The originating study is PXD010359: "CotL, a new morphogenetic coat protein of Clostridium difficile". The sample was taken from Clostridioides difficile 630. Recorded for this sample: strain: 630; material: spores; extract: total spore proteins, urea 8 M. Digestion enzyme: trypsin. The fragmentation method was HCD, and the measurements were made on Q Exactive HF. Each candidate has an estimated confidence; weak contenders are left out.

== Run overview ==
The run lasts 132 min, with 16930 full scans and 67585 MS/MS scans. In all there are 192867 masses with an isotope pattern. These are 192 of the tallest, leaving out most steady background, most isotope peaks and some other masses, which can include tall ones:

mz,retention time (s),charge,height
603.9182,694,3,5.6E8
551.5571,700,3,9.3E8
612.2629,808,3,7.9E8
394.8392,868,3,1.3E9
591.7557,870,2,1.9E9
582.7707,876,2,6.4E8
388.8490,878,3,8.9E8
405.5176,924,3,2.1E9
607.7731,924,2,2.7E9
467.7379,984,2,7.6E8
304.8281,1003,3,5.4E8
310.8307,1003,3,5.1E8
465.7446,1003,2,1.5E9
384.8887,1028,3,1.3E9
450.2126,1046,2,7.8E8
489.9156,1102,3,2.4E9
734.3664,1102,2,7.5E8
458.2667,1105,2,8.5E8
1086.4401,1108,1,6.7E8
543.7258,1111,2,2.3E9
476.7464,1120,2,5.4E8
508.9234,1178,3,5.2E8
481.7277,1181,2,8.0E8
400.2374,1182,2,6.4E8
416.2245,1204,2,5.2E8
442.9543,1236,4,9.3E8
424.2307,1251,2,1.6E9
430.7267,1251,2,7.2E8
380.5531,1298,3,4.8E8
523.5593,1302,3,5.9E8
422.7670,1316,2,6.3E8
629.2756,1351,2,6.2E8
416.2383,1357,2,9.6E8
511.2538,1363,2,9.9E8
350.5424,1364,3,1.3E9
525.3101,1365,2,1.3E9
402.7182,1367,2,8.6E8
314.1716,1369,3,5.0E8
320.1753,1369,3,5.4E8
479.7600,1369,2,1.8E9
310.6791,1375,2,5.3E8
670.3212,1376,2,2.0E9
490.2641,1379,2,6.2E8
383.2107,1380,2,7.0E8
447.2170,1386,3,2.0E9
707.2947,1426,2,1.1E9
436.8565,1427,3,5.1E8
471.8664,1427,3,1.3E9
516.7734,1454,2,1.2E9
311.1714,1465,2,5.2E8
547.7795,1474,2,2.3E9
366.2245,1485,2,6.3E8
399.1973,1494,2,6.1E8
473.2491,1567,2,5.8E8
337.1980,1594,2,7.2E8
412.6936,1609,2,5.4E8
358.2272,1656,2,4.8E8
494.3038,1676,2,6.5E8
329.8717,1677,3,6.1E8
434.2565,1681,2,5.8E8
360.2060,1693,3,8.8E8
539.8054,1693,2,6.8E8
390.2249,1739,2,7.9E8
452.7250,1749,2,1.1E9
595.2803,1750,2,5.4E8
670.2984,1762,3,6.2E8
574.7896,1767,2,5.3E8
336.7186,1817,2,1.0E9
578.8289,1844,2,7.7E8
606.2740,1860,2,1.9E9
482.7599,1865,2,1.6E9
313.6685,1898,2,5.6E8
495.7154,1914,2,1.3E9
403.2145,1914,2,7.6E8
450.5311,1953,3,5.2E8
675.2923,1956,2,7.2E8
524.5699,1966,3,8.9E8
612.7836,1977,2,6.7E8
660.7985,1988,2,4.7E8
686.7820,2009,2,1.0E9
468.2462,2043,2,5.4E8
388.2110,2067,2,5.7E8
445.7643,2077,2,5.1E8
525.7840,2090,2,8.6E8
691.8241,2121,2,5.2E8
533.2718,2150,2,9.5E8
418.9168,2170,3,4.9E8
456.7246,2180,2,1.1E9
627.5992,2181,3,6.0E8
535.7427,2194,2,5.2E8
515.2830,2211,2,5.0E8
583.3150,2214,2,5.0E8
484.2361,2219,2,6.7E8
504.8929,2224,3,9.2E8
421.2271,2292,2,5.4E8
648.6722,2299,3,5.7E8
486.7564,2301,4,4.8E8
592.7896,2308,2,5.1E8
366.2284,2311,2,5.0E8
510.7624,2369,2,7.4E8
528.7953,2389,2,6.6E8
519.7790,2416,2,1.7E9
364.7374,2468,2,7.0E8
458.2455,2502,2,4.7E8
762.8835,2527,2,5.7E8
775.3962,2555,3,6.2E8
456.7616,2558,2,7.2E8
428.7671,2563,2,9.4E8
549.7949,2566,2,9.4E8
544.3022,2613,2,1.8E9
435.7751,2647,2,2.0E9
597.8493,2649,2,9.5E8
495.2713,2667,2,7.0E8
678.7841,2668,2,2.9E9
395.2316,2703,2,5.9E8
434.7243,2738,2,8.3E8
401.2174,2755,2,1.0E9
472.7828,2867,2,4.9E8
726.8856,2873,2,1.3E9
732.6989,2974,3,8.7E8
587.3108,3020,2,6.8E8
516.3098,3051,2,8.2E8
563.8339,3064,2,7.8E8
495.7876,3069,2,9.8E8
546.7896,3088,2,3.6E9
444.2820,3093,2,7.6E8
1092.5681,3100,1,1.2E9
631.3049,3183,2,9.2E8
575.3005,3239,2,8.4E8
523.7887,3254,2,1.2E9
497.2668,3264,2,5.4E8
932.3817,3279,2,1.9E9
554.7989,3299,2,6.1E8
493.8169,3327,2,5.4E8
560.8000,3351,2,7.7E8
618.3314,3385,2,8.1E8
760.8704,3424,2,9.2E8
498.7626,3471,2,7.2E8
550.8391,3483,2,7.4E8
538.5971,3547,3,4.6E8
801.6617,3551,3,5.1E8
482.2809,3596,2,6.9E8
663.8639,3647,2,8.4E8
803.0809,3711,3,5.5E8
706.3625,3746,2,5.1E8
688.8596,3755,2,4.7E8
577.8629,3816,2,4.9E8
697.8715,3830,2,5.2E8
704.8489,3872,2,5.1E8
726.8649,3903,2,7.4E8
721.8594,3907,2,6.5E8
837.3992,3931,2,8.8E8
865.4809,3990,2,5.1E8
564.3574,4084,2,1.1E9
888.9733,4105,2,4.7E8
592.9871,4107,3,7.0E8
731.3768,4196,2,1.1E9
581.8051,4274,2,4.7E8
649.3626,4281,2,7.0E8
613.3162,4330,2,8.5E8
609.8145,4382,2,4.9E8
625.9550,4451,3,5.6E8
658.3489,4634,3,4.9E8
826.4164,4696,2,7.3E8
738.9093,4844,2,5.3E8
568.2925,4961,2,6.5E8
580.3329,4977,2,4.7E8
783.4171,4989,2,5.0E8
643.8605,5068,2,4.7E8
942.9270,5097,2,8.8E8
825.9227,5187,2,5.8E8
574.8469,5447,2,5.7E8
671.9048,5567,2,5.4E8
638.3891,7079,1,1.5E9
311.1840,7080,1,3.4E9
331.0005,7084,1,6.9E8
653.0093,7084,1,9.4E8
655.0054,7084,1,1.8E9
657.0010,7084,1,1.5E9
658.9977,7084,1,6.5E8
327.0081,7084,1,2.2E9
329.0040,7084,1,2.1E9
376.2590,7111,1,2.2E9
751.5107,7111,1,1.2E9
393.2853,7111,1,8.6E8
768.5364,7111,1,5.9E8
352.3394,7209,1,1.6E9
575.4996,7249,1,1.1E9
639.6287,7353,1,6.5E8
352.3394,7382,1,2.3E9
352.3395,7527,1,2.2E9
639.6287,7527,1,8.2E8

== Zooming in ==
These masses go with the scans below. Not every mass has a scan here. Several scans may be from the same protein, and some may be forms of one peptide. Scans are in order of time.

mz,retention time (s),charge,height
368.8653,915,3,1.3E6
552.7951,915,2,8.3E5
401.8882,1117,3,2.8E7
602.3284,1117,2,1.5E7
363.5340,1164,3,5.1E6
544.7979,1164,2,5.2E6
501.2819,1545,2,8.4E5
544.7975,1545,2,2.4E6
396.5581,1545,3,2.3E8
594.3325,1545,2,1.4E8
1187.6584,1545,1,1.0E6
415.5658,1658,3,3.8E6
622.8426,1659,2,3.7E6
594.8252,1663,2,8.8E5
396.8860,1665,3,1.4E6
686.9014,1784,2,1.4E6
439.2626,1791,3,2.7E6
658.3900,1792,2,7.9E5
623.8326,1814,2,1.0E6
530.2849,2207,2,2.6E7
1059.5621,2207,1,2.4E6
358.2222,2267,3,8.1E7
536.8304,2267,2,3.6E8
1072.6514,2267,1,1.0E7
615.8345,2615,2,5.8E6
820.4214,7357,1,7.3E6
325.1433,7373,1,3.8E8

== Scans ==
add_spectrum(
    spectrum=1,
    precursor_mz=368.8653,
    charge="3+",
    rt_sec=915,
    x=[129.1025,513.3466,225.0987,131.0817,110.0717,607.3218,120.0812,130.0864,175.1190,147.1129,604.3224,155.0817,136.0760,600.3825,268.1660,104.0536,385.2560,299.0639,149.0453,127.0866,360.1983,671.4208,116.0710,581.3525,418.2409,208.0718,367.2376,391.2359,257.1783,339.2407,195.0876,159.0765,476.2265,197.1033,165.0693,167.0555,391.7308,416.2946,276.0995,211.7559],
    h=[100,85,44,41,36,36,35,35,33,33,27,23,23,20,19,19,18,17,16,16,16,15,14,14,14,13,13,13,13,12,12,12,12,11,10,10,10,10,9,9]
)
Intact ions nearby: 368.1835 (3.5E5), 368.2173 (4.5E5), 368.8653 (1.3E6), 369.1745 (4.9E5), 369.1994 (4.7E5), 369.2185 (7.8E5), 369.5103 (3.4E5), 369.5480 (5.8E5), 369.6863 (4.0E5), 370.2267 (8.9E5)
Peaks accounted for:
y1 147.1129
y3 416.2946
y4 513.3466
y4^2+ 257.1783
y5 600.3825
y6 671.4208
b2 159.0765
y1-H2O 129.1025
y1-NH3 130.0864
y7-H2O^2+ 391.2359
y7-NH3^2+ 391.7308
a2 131.0817
imm. M 104.0536
Top candidate: SAM(ox)QASPIRK
Est. probability: 0.99
Could also be: none found

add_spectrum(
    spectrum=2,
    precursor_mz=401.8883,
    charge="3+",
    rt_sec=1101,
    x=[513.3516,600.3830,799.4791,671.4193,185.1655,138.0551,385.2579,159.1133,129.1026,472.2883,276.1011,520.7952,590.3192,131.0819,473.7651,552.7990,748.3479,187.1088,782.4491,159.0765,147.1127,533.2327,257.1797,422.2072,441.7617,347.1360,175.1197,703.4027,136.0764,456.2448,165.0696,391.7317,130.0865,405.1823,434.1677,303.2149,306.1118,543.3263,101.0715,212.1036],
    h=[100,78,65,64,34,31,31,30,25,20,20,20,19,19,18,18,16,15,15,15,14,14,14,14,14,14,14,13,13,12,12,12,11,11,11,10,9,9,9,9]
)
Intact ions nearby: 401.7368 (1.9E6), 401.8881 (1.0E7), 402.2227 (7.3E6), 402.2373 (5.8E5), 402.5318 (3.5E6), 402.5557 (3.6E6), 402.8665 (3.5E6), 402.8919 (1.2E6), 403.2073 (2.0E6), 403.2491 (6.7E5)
Against scan 1, the neutral mass is about 99.07 Da heavier. Shared peaks include that scan's y1, y4, y4^2+, y5 and y6.
Peaks accounted for:
y1 147.1127
y2 303.2149
y4 513.3516
y4^2+ 257.1797
y5 600.3830
y6 671.4193
y7 799.4791
y8^2+ 473.7651
y10^2+ 552.7990
b2 187.1088
b4 405.1823
b5 533.2327
y1-H2O 129.1026
y1-NH3 130.0865
y7-NH3 782.4491
y7-NH3^2+ 391.7317
y8-CH4SO^2+ 441.7617
y10-CH4SO^2+ 520.7952
a2 159.1133
int(SA-CO) 131.0819
int(SA) 159.0765
int(M(ox)Q) 276.1011
int(SAM(ox)) 306.1118
int(SAM(ox)Q) 434.1677
imm. Q 101.0715
Top candidate: VSAM(ox)QASPIRK
Est. probability: 0.99
Could also be: none found

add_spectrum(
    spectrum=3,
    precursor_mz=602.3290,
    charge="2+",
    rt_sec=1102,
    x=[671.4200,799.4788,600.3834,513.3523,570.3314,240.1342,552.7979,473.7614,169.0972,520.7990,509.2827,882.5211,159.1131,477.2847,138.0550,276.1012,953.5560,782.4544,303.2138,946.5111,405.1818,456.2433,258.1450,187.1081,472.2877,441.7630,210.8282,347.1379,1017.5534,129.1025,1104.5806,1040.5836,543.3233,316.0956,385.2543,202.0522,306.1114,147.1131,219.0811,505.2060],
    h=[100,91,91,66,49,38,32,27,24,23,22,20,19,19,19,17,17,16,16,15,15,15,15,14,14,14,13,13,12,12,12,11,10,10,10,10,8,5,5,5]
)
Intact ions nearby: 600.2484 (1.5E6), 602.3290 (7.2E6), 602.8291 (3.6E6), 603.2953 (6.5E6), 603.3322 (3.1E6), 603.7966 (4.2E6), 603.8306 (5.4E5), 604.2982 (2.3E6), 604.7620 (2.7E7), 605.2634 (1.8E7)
The same neutral mass as scan 2, at another charge and at about the same time. Shared peaks include scan 2's y1, y2, y4, y5, y6, y7, y8^2+ and y10^2+.
Peaks accounted for:
y1 147.1131
y2 303.2138
y4 513.3523
y5 600.3834
y6 671.4200
y7 799.4788
y8 946.5111
y8^2+ 473.7614
y9 1017.5534
y9^2+ 509.2827
y10 1104.5806
y10^2+ 552.7979
b2 187.1081
b3 258.1450
b4 405.1818
y1-H2O 129.1025
y7-NH3 782.4544
y8-CH4SO 882.5211
y8-CH4SO^2+ 441.7630
y9-CH4SO 953.5560
y10-CH4SO 1040.5836
y10-CH4SO^2+ 520.7990
b2-H2O 169.0972
b3-H2O 240.1342
a2 159.1131
prec-CH4SO^2+ 570.3314
int(AM(ox)) 219.0811
int(M(ox)Q) 276.1012
int(SAM(ox)) 306.1114
int(AM(ox)Q) 347.1379
Top candidate: VSAM(ox)QASPIRK
Est. probability: 0.99
Could also be: none found

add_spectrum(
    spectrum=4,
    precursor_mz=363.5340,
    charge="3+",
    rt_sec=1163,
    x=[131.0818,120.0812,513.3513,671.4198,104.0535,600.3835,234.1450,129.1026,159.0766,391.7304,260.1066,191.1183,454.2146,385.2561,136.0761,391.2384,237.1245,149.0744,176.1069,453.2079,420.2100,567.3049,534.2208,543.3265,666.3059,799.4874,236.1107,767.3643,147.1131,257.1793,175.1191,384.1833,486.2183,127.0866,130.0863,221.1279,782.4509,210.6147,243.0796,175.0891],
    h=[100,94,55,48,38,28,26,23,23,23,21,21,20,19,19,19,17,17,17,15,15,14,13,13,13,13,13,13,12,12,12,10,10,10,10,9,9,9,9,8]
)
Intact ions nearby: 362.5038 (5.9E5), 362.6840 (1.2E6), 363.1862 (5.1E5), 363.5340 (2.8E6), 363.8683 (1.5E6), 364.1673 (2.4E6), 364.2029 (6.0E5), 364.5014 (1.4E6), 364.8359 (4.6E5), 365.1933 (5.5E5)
Compared with scan 1, the neutral mass is about 15.99 Da lighter. The peaks in common include that scan's b2, y1, y4, y4^2+, y5 and y6.
Peaks accounted for:
y1 147.1131
y4 513.3513
y4^2+ 257.1793
y5 600.3835
y6 671.4198
b2 159.0766
y1-H2O 129.1026
y1-NH3 130.0863
y7-NH3 782.4509
y7-H2O^2+ 391.2384
y7-NH3^2+ 391.7304
a2 131.0818
int(MQ) 260.1066
imm. M 104.0535
Top candidate: SAMQASPIRK
Est. probability: 0.99
Could also be: none found

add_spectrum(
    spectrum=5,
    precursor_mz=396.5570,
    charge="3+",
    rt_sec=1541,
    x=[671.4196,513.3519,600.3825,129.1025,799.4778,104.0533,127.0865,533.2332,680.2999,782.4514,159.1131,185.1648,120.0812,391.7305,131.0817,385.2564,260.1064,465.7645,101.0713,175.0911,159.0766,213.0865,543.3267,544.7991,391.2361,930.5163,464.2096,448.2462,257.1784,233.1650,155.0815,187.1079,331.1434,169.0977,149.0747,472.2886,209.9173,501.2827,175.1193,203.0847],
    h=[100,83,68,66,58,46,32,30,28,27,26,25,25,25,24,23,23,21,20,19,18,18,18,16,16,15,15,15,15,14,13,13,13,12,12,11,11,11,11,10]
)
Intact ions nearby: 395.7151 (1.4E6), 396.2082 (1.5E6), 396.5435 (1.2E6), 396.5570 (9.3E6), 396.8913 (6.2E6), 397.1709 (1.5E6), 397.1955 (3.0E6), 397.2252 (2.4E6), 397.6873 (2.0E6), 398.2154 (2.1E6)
Against scan 2, the neutral mass is about 15.99 Da lighter. Shared peaks include scan 2's b2, y4, y4^2+, y5, y6 and y7. Moved by the same mass, divided by the ion's charge: scan 2's y8^2+ to 465.7645, y10^2+ to 544.7991.
Peaks accounted for:
y4 513.3519
y4^2+ 257.1784
y5 600.3825
y6 671.4196
y7 799.4778
y8 930.5163
y8^2+ 465.7645
y9^2+ 501.2827
y10^2+ 544.7991
b2 187.1079
y1-H2O 129.1025
y7-NH3 782.4514
y7-H2O^2+ 391.2361
y7-NH3^2+ 391.7305
b2-H2O 169.0977
a2 159.1131
int(SA-CO) 131.0817
int(SA) 159.0766
int(AM-CO) 175.0911
int(AM) 203.0847
int(MQ) 260.1064
int(AMQ) 331.1434
imm. Q 101.0713
imm. M 104.0533
Top candidate: VSAMQASPIRK
Est. probability: 0.99
Could also be: none found

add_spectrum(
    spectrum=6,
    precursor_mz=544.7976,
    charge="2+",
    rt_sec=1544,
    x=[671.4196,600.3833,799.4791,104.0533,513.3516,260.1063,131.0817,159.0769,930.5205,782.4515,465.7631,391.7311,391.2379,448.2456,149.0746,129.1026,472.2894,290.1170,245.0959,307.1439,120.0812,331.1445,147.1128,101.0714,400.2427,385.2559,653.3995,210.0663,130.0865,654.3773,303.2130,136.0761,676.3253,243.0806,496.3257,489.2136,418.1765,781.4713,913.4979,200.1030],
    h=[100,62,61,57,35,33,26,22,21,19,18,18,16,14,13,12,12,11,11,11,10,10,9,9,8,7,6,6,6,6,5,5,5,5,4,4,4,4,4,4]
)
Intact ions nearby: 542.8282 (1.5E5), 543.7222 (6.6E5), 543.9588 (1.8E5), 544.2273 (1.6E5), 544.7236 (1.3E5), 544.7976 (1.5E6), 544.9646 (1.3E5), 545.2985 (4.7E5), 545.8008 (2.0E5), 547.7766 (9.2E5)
Same neutral mass as scan 4, at another charge, but 6 min later. The peaks in common include that scan's b2, y1, y4, y5 and y6.
Peaks accounted for:
y1 147.1128
y2 303.2130
y4 513.3516
y5 600.3833
y6 671.4196
y7 799.4791
y7^2+ 400.2427
y8 930.5205
y8^2+ 465.7631
b2 159.0769
b3 290.1170
b4 418.1765
b5 489.2136
y1-H2O 129.1026
y1-NH3 130.0865
y4-NH3 496.3257
y7-H2O 781.4713
y7-NH3 782.4515
y7-H2O^2+ 391.2379
y7-NH3^2+ 391.7311
y8-NH3 913.4979
a2 131.0817
int(QA) 200.1030
int(MQ) 260.1063
int(AMQ) 331.1445
imm. Q 101.0714
imm. M 104.0533
Top candidate: SAMQASPIRK
Est. probability: 0.99
Could also be: none found

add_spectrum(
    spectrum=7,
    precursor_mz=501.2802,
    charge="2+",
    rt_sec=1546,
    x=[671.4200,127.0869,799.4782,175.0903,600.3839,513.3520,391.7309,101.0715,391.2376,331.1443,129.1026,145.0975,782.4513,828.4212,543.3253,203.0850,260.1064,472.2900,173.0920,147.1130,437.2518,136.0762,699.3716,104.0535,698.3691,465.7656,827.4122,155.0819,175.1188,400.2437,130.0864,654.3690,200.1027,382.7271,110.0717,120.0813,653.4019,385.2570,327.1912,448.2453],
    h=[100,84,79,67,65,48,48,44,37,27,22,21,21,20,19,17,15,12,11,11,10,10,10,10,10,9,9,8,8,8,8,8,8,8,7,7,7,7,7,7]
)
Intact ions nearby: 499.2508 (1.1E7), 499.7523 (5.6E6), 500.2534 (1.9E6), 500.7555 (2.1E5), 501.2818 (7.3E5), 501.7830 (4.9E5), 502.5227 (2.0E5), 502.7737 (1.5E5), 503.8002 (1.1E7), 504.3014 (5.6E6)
Compared with scan 4, the neutral mass is about 87.03 Da lighter. Recurring here: that scan's y1, y4, y5 and y6.
Peaks accounted for:
y1 147.1130
y4 513.3520
y5 600.3839
y6 671.4200
y7 799.4782
y7^2+ 400.2437
y8^2+ 465.7656
b2 203.0850
b3 331.1443
y1-H2O 129.1026
y1-NH3 130.0864
y7-NH3 782.4513
y7-H2O^2+ 391.2376
y7-NH3^2+ 391.7309
a2 175.0903
int(QA) 200.1027
int(MQ) 260.1064
imm. Q 101.0715
imm. M 104.0535
Top candidate: AMQASPIRK
Est. probability: 0.99
Could also be: none found

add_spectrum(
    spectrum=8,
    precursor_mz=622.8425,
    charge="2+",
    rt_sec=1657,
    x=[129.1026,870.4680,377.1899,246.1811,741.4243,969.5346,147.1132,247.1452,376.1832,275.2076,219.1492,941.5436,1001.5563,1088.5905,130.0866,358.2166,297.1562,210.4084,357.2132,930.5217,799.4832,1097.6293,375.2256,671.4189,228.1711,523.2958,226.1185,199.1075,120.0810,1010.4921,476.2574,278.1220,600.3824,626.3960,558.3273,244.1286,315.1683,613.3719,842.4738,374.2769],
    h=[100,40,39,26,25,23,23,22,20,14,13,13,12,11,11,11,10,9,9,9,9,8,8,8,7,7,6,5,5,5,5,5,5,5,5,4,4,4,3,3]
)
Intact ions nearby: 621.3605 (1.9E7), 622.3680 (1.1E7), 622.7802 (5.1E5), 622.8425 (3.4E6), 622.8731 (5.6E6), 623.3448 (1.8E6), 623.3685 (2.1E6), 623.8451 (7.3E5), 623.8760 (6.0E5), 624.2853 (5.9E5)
Relative to scan 5, this peptide measures about 57.02 Da heavier. The peaks in common include that scan's y5, y6, y7 and y8. Moved by the same mass: scan 5's b2 to 244.1286.
Peaks accounted for:
y1 147.1132
y5 600.3824
y6 671.4189
y7 799.4832
y8 930.5217
y9 1001.5563
y10 1088.5905
b2 244.1286
b3 315.1683
y1-NH3 130.0866
b2-H2O 226.1185
b3-H2O 297.1562
a1 129.1026
Top candidate: (cam)-VSAMQASPIRK
Est. probability: 0.85
Could also be: none found

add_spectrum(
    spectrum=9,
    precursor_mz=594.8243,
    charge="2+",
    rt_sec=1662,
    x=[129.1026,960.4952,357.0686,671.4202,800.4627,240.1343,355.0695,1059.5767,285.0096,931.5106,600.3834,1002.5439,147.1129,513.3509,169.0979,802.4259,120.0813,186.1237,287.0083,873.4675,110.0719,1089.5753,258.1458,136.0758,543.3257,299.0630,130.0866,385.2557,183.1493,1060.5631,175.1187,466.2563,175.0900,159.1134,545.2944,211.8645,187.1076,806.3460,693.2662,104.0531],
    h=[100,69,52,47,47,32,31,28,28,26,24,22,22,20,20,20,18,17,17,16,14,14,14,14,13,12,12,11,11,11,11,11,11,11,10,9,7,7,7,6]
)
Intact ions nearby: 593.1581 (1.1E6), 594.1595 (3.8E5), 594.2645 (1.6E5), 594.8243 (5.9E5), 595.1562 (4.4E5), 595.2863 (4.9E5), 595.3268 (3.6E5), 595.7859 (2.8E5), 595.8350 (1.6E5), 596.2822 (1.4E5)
Against scan 5, this peptide measures about 0.98 Da heavier. Shared peaks include that scan's b2, y4, y5 and y6. Moved by the same mass, divided by the ion's charge: that scan's y7 to 800.4627, y8 to 931.5106, y8^2+ to 466.2563, y10^2+ to 545.2944.
Peaks accounted for:
y1 147.1129
y4 513.3509
y5 600.3834
y6 671.4202
y7 800.4627
y8 931.5106
y8^2+ 466.2563
y9 1002.5439
y10 1089.5753
y10^2+ 545.2944
b2 187.1076
b3 258.1458
y1-H2O 129.1026
y1-NH3 130.0866
b2-H2O 169.0979
b3-H2O 240.1343
a2 159.1134
imm. M 104.0531
Top candidate: VSAMQ(deam)ASPIRK
Est. probability: 0.99
Could also be: none found

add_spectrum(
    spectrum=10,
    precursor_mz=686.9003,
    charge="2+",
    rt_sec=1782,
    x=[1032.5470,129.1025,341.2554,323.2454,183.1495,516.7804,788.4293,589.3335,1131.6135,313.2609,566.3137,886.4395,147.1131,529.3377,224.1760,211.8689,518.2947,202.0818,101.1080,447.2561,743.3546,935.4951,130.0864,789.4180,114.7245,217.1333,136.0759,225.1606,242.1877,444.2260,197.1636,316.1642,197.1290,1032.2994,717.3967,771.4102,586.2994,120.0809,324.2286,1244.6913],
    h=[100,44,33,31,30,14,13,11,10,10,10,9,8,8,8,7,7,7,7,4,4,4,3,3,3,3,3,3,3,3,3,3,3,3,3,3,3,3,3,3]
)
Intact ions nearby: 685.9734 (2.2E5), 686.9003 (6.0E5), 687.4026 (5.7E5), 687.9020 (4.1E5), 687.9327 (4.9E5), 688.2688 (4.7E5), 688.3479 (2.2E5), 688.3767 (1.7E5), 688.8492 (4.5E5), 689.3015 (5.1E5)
Peaks accounted for:
y1 147.1131
y3 447.2561
y4 518.2947
y5 589.3335
y6 717.3967
y7 788.4293
y8 935.4951
y9 1032.5470
y9^2+ 516.7804
y10 1131.6135
y10^2+ 566.3137
y11 1244.6913
b2 242.1877
b3 341.2554
y1-H2O 129.1025
y1-NH3 130.0864
y7-NH3 771.4102
b2-H2O 224.1760
b2-NH3 225.1606
b3-H2O 323.2454
b3-NH3 324.2286
a1 101.1080
a3 313.2609
int(VP) 197.1290
int(PFA) 316.1642
int(PFAQ) 444.2260
int(PFAQAA) 586.2994
imm. F 120.0809
Top candidate: KLVPFAQAAK(cam)DK
Est. probability: 0.65
Could also be: KLVPFAQAAKD(cam)K (0.10)
The peaks do not settle the modification site.

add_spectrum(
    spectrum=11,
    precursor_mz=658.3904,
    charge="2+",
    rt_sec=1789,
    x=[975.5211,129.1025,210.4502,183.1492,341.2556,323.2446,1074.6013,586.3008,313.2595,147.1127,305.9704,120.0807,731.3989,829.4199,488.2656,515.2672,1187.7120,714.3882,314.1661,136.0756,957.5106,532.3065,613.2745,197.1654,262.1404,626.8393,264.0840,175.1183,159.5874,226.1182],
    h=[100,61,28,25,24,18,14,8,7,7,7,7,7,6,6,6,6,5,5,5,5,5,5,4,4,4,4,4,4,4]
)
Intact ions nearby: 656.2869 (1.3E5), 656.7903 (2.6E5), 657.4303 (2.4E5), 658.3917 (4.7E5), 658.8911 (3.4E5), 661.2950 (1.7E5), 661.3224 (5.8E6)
Peaks accounted for:
y1 147.1127
y2 262.1404
y5 532.3065
y7 731.3989
y9 975.5211
y9^2+ 488.2656
y10 1074.6013
b3 341.2556
y1-H2O 129.1025
y7-NH3 714.3882
y9-H2O 957.5106
b3-H2O 323.2446
a3 313.2595
int(PFAQAA) 586.3008
imm. F 120.0807
Top candidate: KLVPFAQAAKDK
Est. probability: 0.99
Could also be: none found

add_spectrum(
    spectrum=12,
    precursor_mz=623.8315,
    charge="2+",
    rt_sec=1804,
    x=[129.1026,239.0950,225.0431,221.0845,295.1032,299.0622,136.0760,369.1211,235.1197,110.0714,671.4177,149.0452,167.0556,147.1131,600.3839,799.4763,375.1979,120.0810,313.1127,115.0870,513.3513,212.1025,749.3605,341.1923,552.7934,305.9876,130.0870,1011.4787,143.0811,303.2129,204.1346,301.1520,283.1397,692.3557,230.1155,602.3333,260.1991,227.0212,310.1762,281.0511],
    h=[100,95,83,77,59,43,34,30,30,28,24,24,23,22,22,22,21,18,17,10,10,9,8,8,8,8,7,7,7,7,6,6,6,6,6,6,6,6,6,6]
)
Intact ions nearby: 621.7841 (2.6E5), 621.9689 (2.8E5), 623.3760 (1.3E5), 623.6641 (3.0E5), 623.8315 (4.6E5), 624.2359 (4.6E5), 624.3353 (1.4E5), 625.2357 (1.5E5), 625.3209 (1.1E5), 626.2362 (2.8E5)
Against scan 3, this peptide measures about 43.01 Da heavier. The peaks in common include that scan's y1, y2, y4, y5, y6, y7 and y10^2+. Moved by the same mass: that scan's b2 to 230.1155, b3 to 301.1520.
Peaks accounted for:
y1 147.1131
y2 303.2129
y4 513.3513
y5 600.3839
y6 671.4177
y7 799.4763
y10^2+ 552.7934
b1 143.0811
b2 230.1155
b3 301.1520
y1-H2O 129.1026
y1-NH3 130.0870
b2-H2O 212.1025
b3-H2O 283.1397
a1 115.0870
Top candidate: (carb)-VSAM(ox)QASPIRK
Est. probability: 0.90
Could also be: none found

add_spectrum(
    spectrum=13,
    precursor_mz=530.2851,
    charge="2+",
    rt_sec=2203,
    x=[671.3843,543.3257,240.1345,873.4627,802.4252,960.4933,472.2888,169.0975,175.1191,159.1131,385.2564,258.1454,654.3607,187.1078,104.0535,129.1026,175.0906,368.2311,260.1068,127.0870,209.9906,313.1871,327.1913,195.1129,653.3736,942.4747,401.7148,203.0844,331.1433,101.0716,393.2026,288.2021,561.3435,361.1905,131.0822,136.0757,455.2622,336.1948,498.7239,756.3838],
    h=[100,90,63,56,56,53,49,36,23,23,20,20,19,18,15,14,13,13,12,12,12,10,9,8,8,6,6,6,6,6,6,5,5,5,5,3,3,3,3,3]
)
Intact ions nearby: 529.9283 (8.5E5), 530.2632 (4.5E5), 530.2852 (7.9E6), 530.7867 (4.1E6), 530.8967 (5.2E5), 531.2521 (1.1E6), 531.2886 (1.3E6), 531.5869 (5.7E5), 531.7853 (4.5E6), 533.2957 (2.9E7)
Relative to scan 5, the neutral mass is about 128.09 Da lighter. The peaks in common include that scan's b2. Moved by the same mass: scan 5's y4 to 385.2564 (y3 here), y5 to 472.2888 (y4 here), y6 to 543.3257 (y5 here), y7 to 671.3843 (y6 here), y8 to 802.4252 (y7 here).
Peaks accounted for:
y1 175.1191
y2 288.2021
y3 385.2564
y4 472.2888
y5 543.3257
y6 671.3843
y6^2+ 336.1948
y7 802.4252
y7^2+ 401.7148
y8 873.4627
y9 960.4933
b2 187.1078
b3 258.1454
y3-NH3 368.2311
y4-NH3 455.2622
y6-H2O 653.3736
y6-NH3 654.3607
y6-H2O^2+ 327.1913
y7-NH3^2+ 393.2026
y9-H2O 942.4747
b2-H2O 169.0975
b3-H2O 240.1345
a2 159.1131
int(AM-CO) 175.0906
int(AM) 203.0844
int(MQ) 260.1068
int(AMQ) 331.1433
imm. Q 101.0716
imm. M 104.0535
Top candidate: VSAMQASPIR
Est. probability: 0.99
Could also be: none found

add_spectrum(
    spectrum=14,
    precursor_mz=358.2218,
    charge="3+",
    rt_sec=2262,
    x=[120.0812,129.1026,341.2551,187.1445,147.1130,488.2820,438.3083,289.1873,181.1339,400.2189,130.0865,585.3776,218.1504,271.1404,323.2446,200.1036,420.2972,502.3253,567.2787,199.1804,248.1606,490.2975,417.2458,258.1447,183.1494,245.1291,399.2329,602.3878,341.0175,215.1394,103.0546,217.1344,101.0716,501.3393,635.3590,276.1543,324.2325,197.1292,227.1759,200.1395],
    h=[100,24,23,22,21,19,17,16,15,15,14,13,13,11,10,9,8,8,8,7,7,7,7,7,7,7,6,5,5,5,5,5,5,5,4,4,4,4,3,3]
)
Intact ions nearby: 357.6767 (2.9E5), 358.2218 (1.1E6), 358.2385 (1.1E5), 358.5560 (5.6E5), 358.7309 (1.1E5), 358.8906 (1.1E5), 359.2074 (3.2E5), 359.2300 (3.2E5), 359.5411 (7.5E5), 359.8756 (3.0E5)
Relative to scan 11, the neutral mass is about 243.12 Da lighter. Shared peaks include that scan's b3 and y1. Shifted by that mass: that scan's y5 to 289.1873 (y3 here), y7 to 488.2820 (y5 here).
Peaks accounted for:
y1 147.1130
y2 218.1504
y3 289.1873
y4 417.2458
y5 488.2820
b3 341.2551
b4 438.3083
b5 585.3776
y1-H2O 129.1026
y1-NH3 130.0865
y2-H2O 200.1395
y4-H2O 399.2329
y4-NH3 400.2189
b3-H2O 323.2446
b3-NH3 324.2325
b4-H2O 420.2972
int(VP) 197.1292
int(AQ) 200.1036
int(PF-CO) 217.1344
int(PF) 245.1291
int(AQA) 271.1404
imm. Q 101.0716
imm. F 120.0812
Top candidate: KLVPFAQAAK
Est. probability: 0.99
Could also be: none found

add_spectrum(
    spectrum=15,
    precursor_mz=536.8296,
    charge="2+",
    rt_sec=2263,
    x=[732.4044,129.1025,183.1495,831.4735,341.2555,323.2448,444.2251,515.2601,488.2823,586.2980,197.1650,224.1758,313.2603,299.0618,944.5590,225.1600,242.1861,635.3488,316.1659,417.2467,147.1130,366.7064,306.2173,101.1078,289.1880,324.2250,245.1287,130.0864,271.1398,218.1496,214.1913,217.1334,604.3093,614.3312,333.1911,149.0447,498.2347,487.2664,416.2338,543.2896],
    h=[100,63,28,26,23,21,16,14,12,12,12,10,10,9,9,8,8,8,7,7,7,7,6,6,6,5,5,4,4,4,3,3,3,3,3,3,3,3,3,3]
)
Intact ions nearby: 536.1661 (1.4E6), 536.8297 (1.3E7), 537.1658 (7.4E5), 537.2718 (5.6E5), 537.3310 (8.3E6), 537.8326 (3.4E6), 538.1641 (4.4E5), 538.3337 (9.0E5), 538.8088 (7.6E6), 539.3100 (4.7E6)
The same neutral mass as scan 14, in a different charge state and at about the same time. The peaks in common include scan 14's b3, y1, y2, y3, y4 and y5.
Peaks accounted for:
y1 147.1130
y2 218.1496
y3 289.1880
y4 417.2467
y5 488.2823
y6 635.3488
y7 732.4044
y7^2+ 366.7064
y8 831.4735
y9 944.5590
b2 242.1861
b3 341.2555
y1-H2O 129.1025
y1-NH3 130.0864
b2-H2O 224.1758
b2-NH3 225.1600
b3-H2O 323.2448
b3-NH3 324.2250
a1 101.1078
a2 214.1913
a3 313.2603
int(PF-CO) 217.1334
int(PF) 245.1287
int(AQA) 271.1398
int(PFA) 316.1659
int(PFAQ) 444.2251
int(PFAQA) 515.2601
int(PFAQAA) 586.2980
Top candidate: KLVPFAQAAK
Est. probability: 0.99
Could also be: none found

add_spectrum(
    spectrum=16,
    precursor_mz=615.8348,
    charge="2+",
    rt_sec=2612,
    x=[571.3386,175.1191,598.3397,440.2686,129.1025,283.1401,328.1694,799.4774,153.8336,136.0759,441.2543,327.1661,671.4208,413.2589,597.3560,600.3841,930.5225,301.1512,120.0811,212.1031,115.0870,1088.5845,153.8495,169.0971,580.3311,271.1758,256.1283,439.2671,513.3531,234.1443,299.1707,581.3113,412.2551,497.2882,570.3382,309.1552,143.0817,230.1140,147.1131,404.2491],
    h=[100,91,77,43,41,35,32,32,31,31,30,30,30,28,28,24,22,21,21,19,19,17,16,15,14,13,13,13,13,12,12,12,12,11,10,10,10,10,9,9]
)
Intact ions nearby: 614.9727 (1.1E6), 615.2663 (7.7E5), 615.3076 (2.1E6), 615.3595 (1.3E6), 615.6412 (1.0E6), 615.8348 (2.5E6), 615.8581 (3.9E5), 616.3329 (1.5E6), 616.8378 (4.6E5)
Against scan 8, the neutral mass is about 14.02 Da lighter. Shared peaks include scan 8's y1, y5, y6, y7, y8 and y10. Moved by the same mass: that scan's b2 to 230.1140, b3 to 301.1512.
Peaks accounted for:
y1 147.1131
y4 513.3531
y5 600.3841
y6 671.4208
y7 799.4774
y8 930.5225
y10 1088.5845
b1 143.0817
b2 230.1140
b3 301.1512
y1-H2O 129.1025
b2-H2O 212.1031
b3-H2O 283.1401
a1 115.0870
int(ASP) 256.1283
Top candidate: (carb)-VSAMQASPIRK
Est. probability: 0.85
Could also be: none found

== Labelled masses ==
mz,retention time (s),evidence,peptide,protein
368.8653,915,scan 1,SAM(ox)QASPIRK,aspB
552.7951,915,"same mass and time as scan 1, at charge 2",SAM(ox)QASPIRK,aspB
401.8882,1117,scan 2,VSAM(ox)QASPIRK,aspB
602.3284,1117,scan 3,VSAM(ox)QASPIRK,aspB
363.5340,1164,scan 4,SAMQASPIRK,aspB
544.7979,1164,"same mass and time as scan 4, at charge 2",SAMQASPIRK,aspB
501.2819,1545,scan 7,AMQASPIRK,aspB
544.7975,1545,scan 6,SAMQASPIRK,aspB
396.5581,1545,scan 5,VSAMQASPIRK,aspB
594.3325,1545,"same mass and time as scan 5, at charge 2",VSAMQASPIRK,aspB
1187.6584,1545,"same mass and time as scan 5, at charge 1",VSAMQASPIRK,aspB
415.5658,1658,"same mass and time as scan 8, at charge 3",(cam)-VSAMQASPIRK,aspB
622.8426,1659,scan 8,(cam)-VSAMQASPIRK,aspB
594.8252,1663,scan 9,VSAMQ(deam)ASPIRK,aspB
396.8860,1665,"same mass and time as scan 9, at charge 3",VSAMQ(deam)ASPIRK,aspB
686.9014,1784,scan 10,KLVPFAQAAK(cam)DK (uncertain),"aspB, if the peptide is right"
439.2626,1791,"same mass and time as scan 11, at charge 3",KLVPFAQAAKDK,aspB
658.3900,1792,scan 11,KLVPFAQAAKDK,aspB
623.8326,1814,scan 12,(carb)-VSAM(ox)QASPIRK,aspB
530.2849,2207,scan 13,VSAMQASPIR,aspB
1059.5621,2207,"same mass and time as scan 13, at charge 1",VSAMQASPIR,aspB
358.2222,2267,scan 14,KLVPFAQAAK,aspB
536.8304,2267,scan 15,KLVPFAQAAK,aspB
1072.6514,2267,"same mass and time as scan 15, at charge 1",KLVPFAQAAK,aspB
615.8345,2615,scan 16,(carb)-VSAMQASPIRK,aspB
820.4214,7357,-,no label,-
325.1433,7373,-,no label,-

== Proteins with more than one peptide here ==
- Scans 1, 2, 3, 4, 5, 6, 7, 8, 9, 11, 12, 13, 14, 15 and 16: 6 peptides of Aminotransferase (aspB, Q18BK6). These scans cover residues 7-28 of its 398 residues. Scan 10 may belong here too.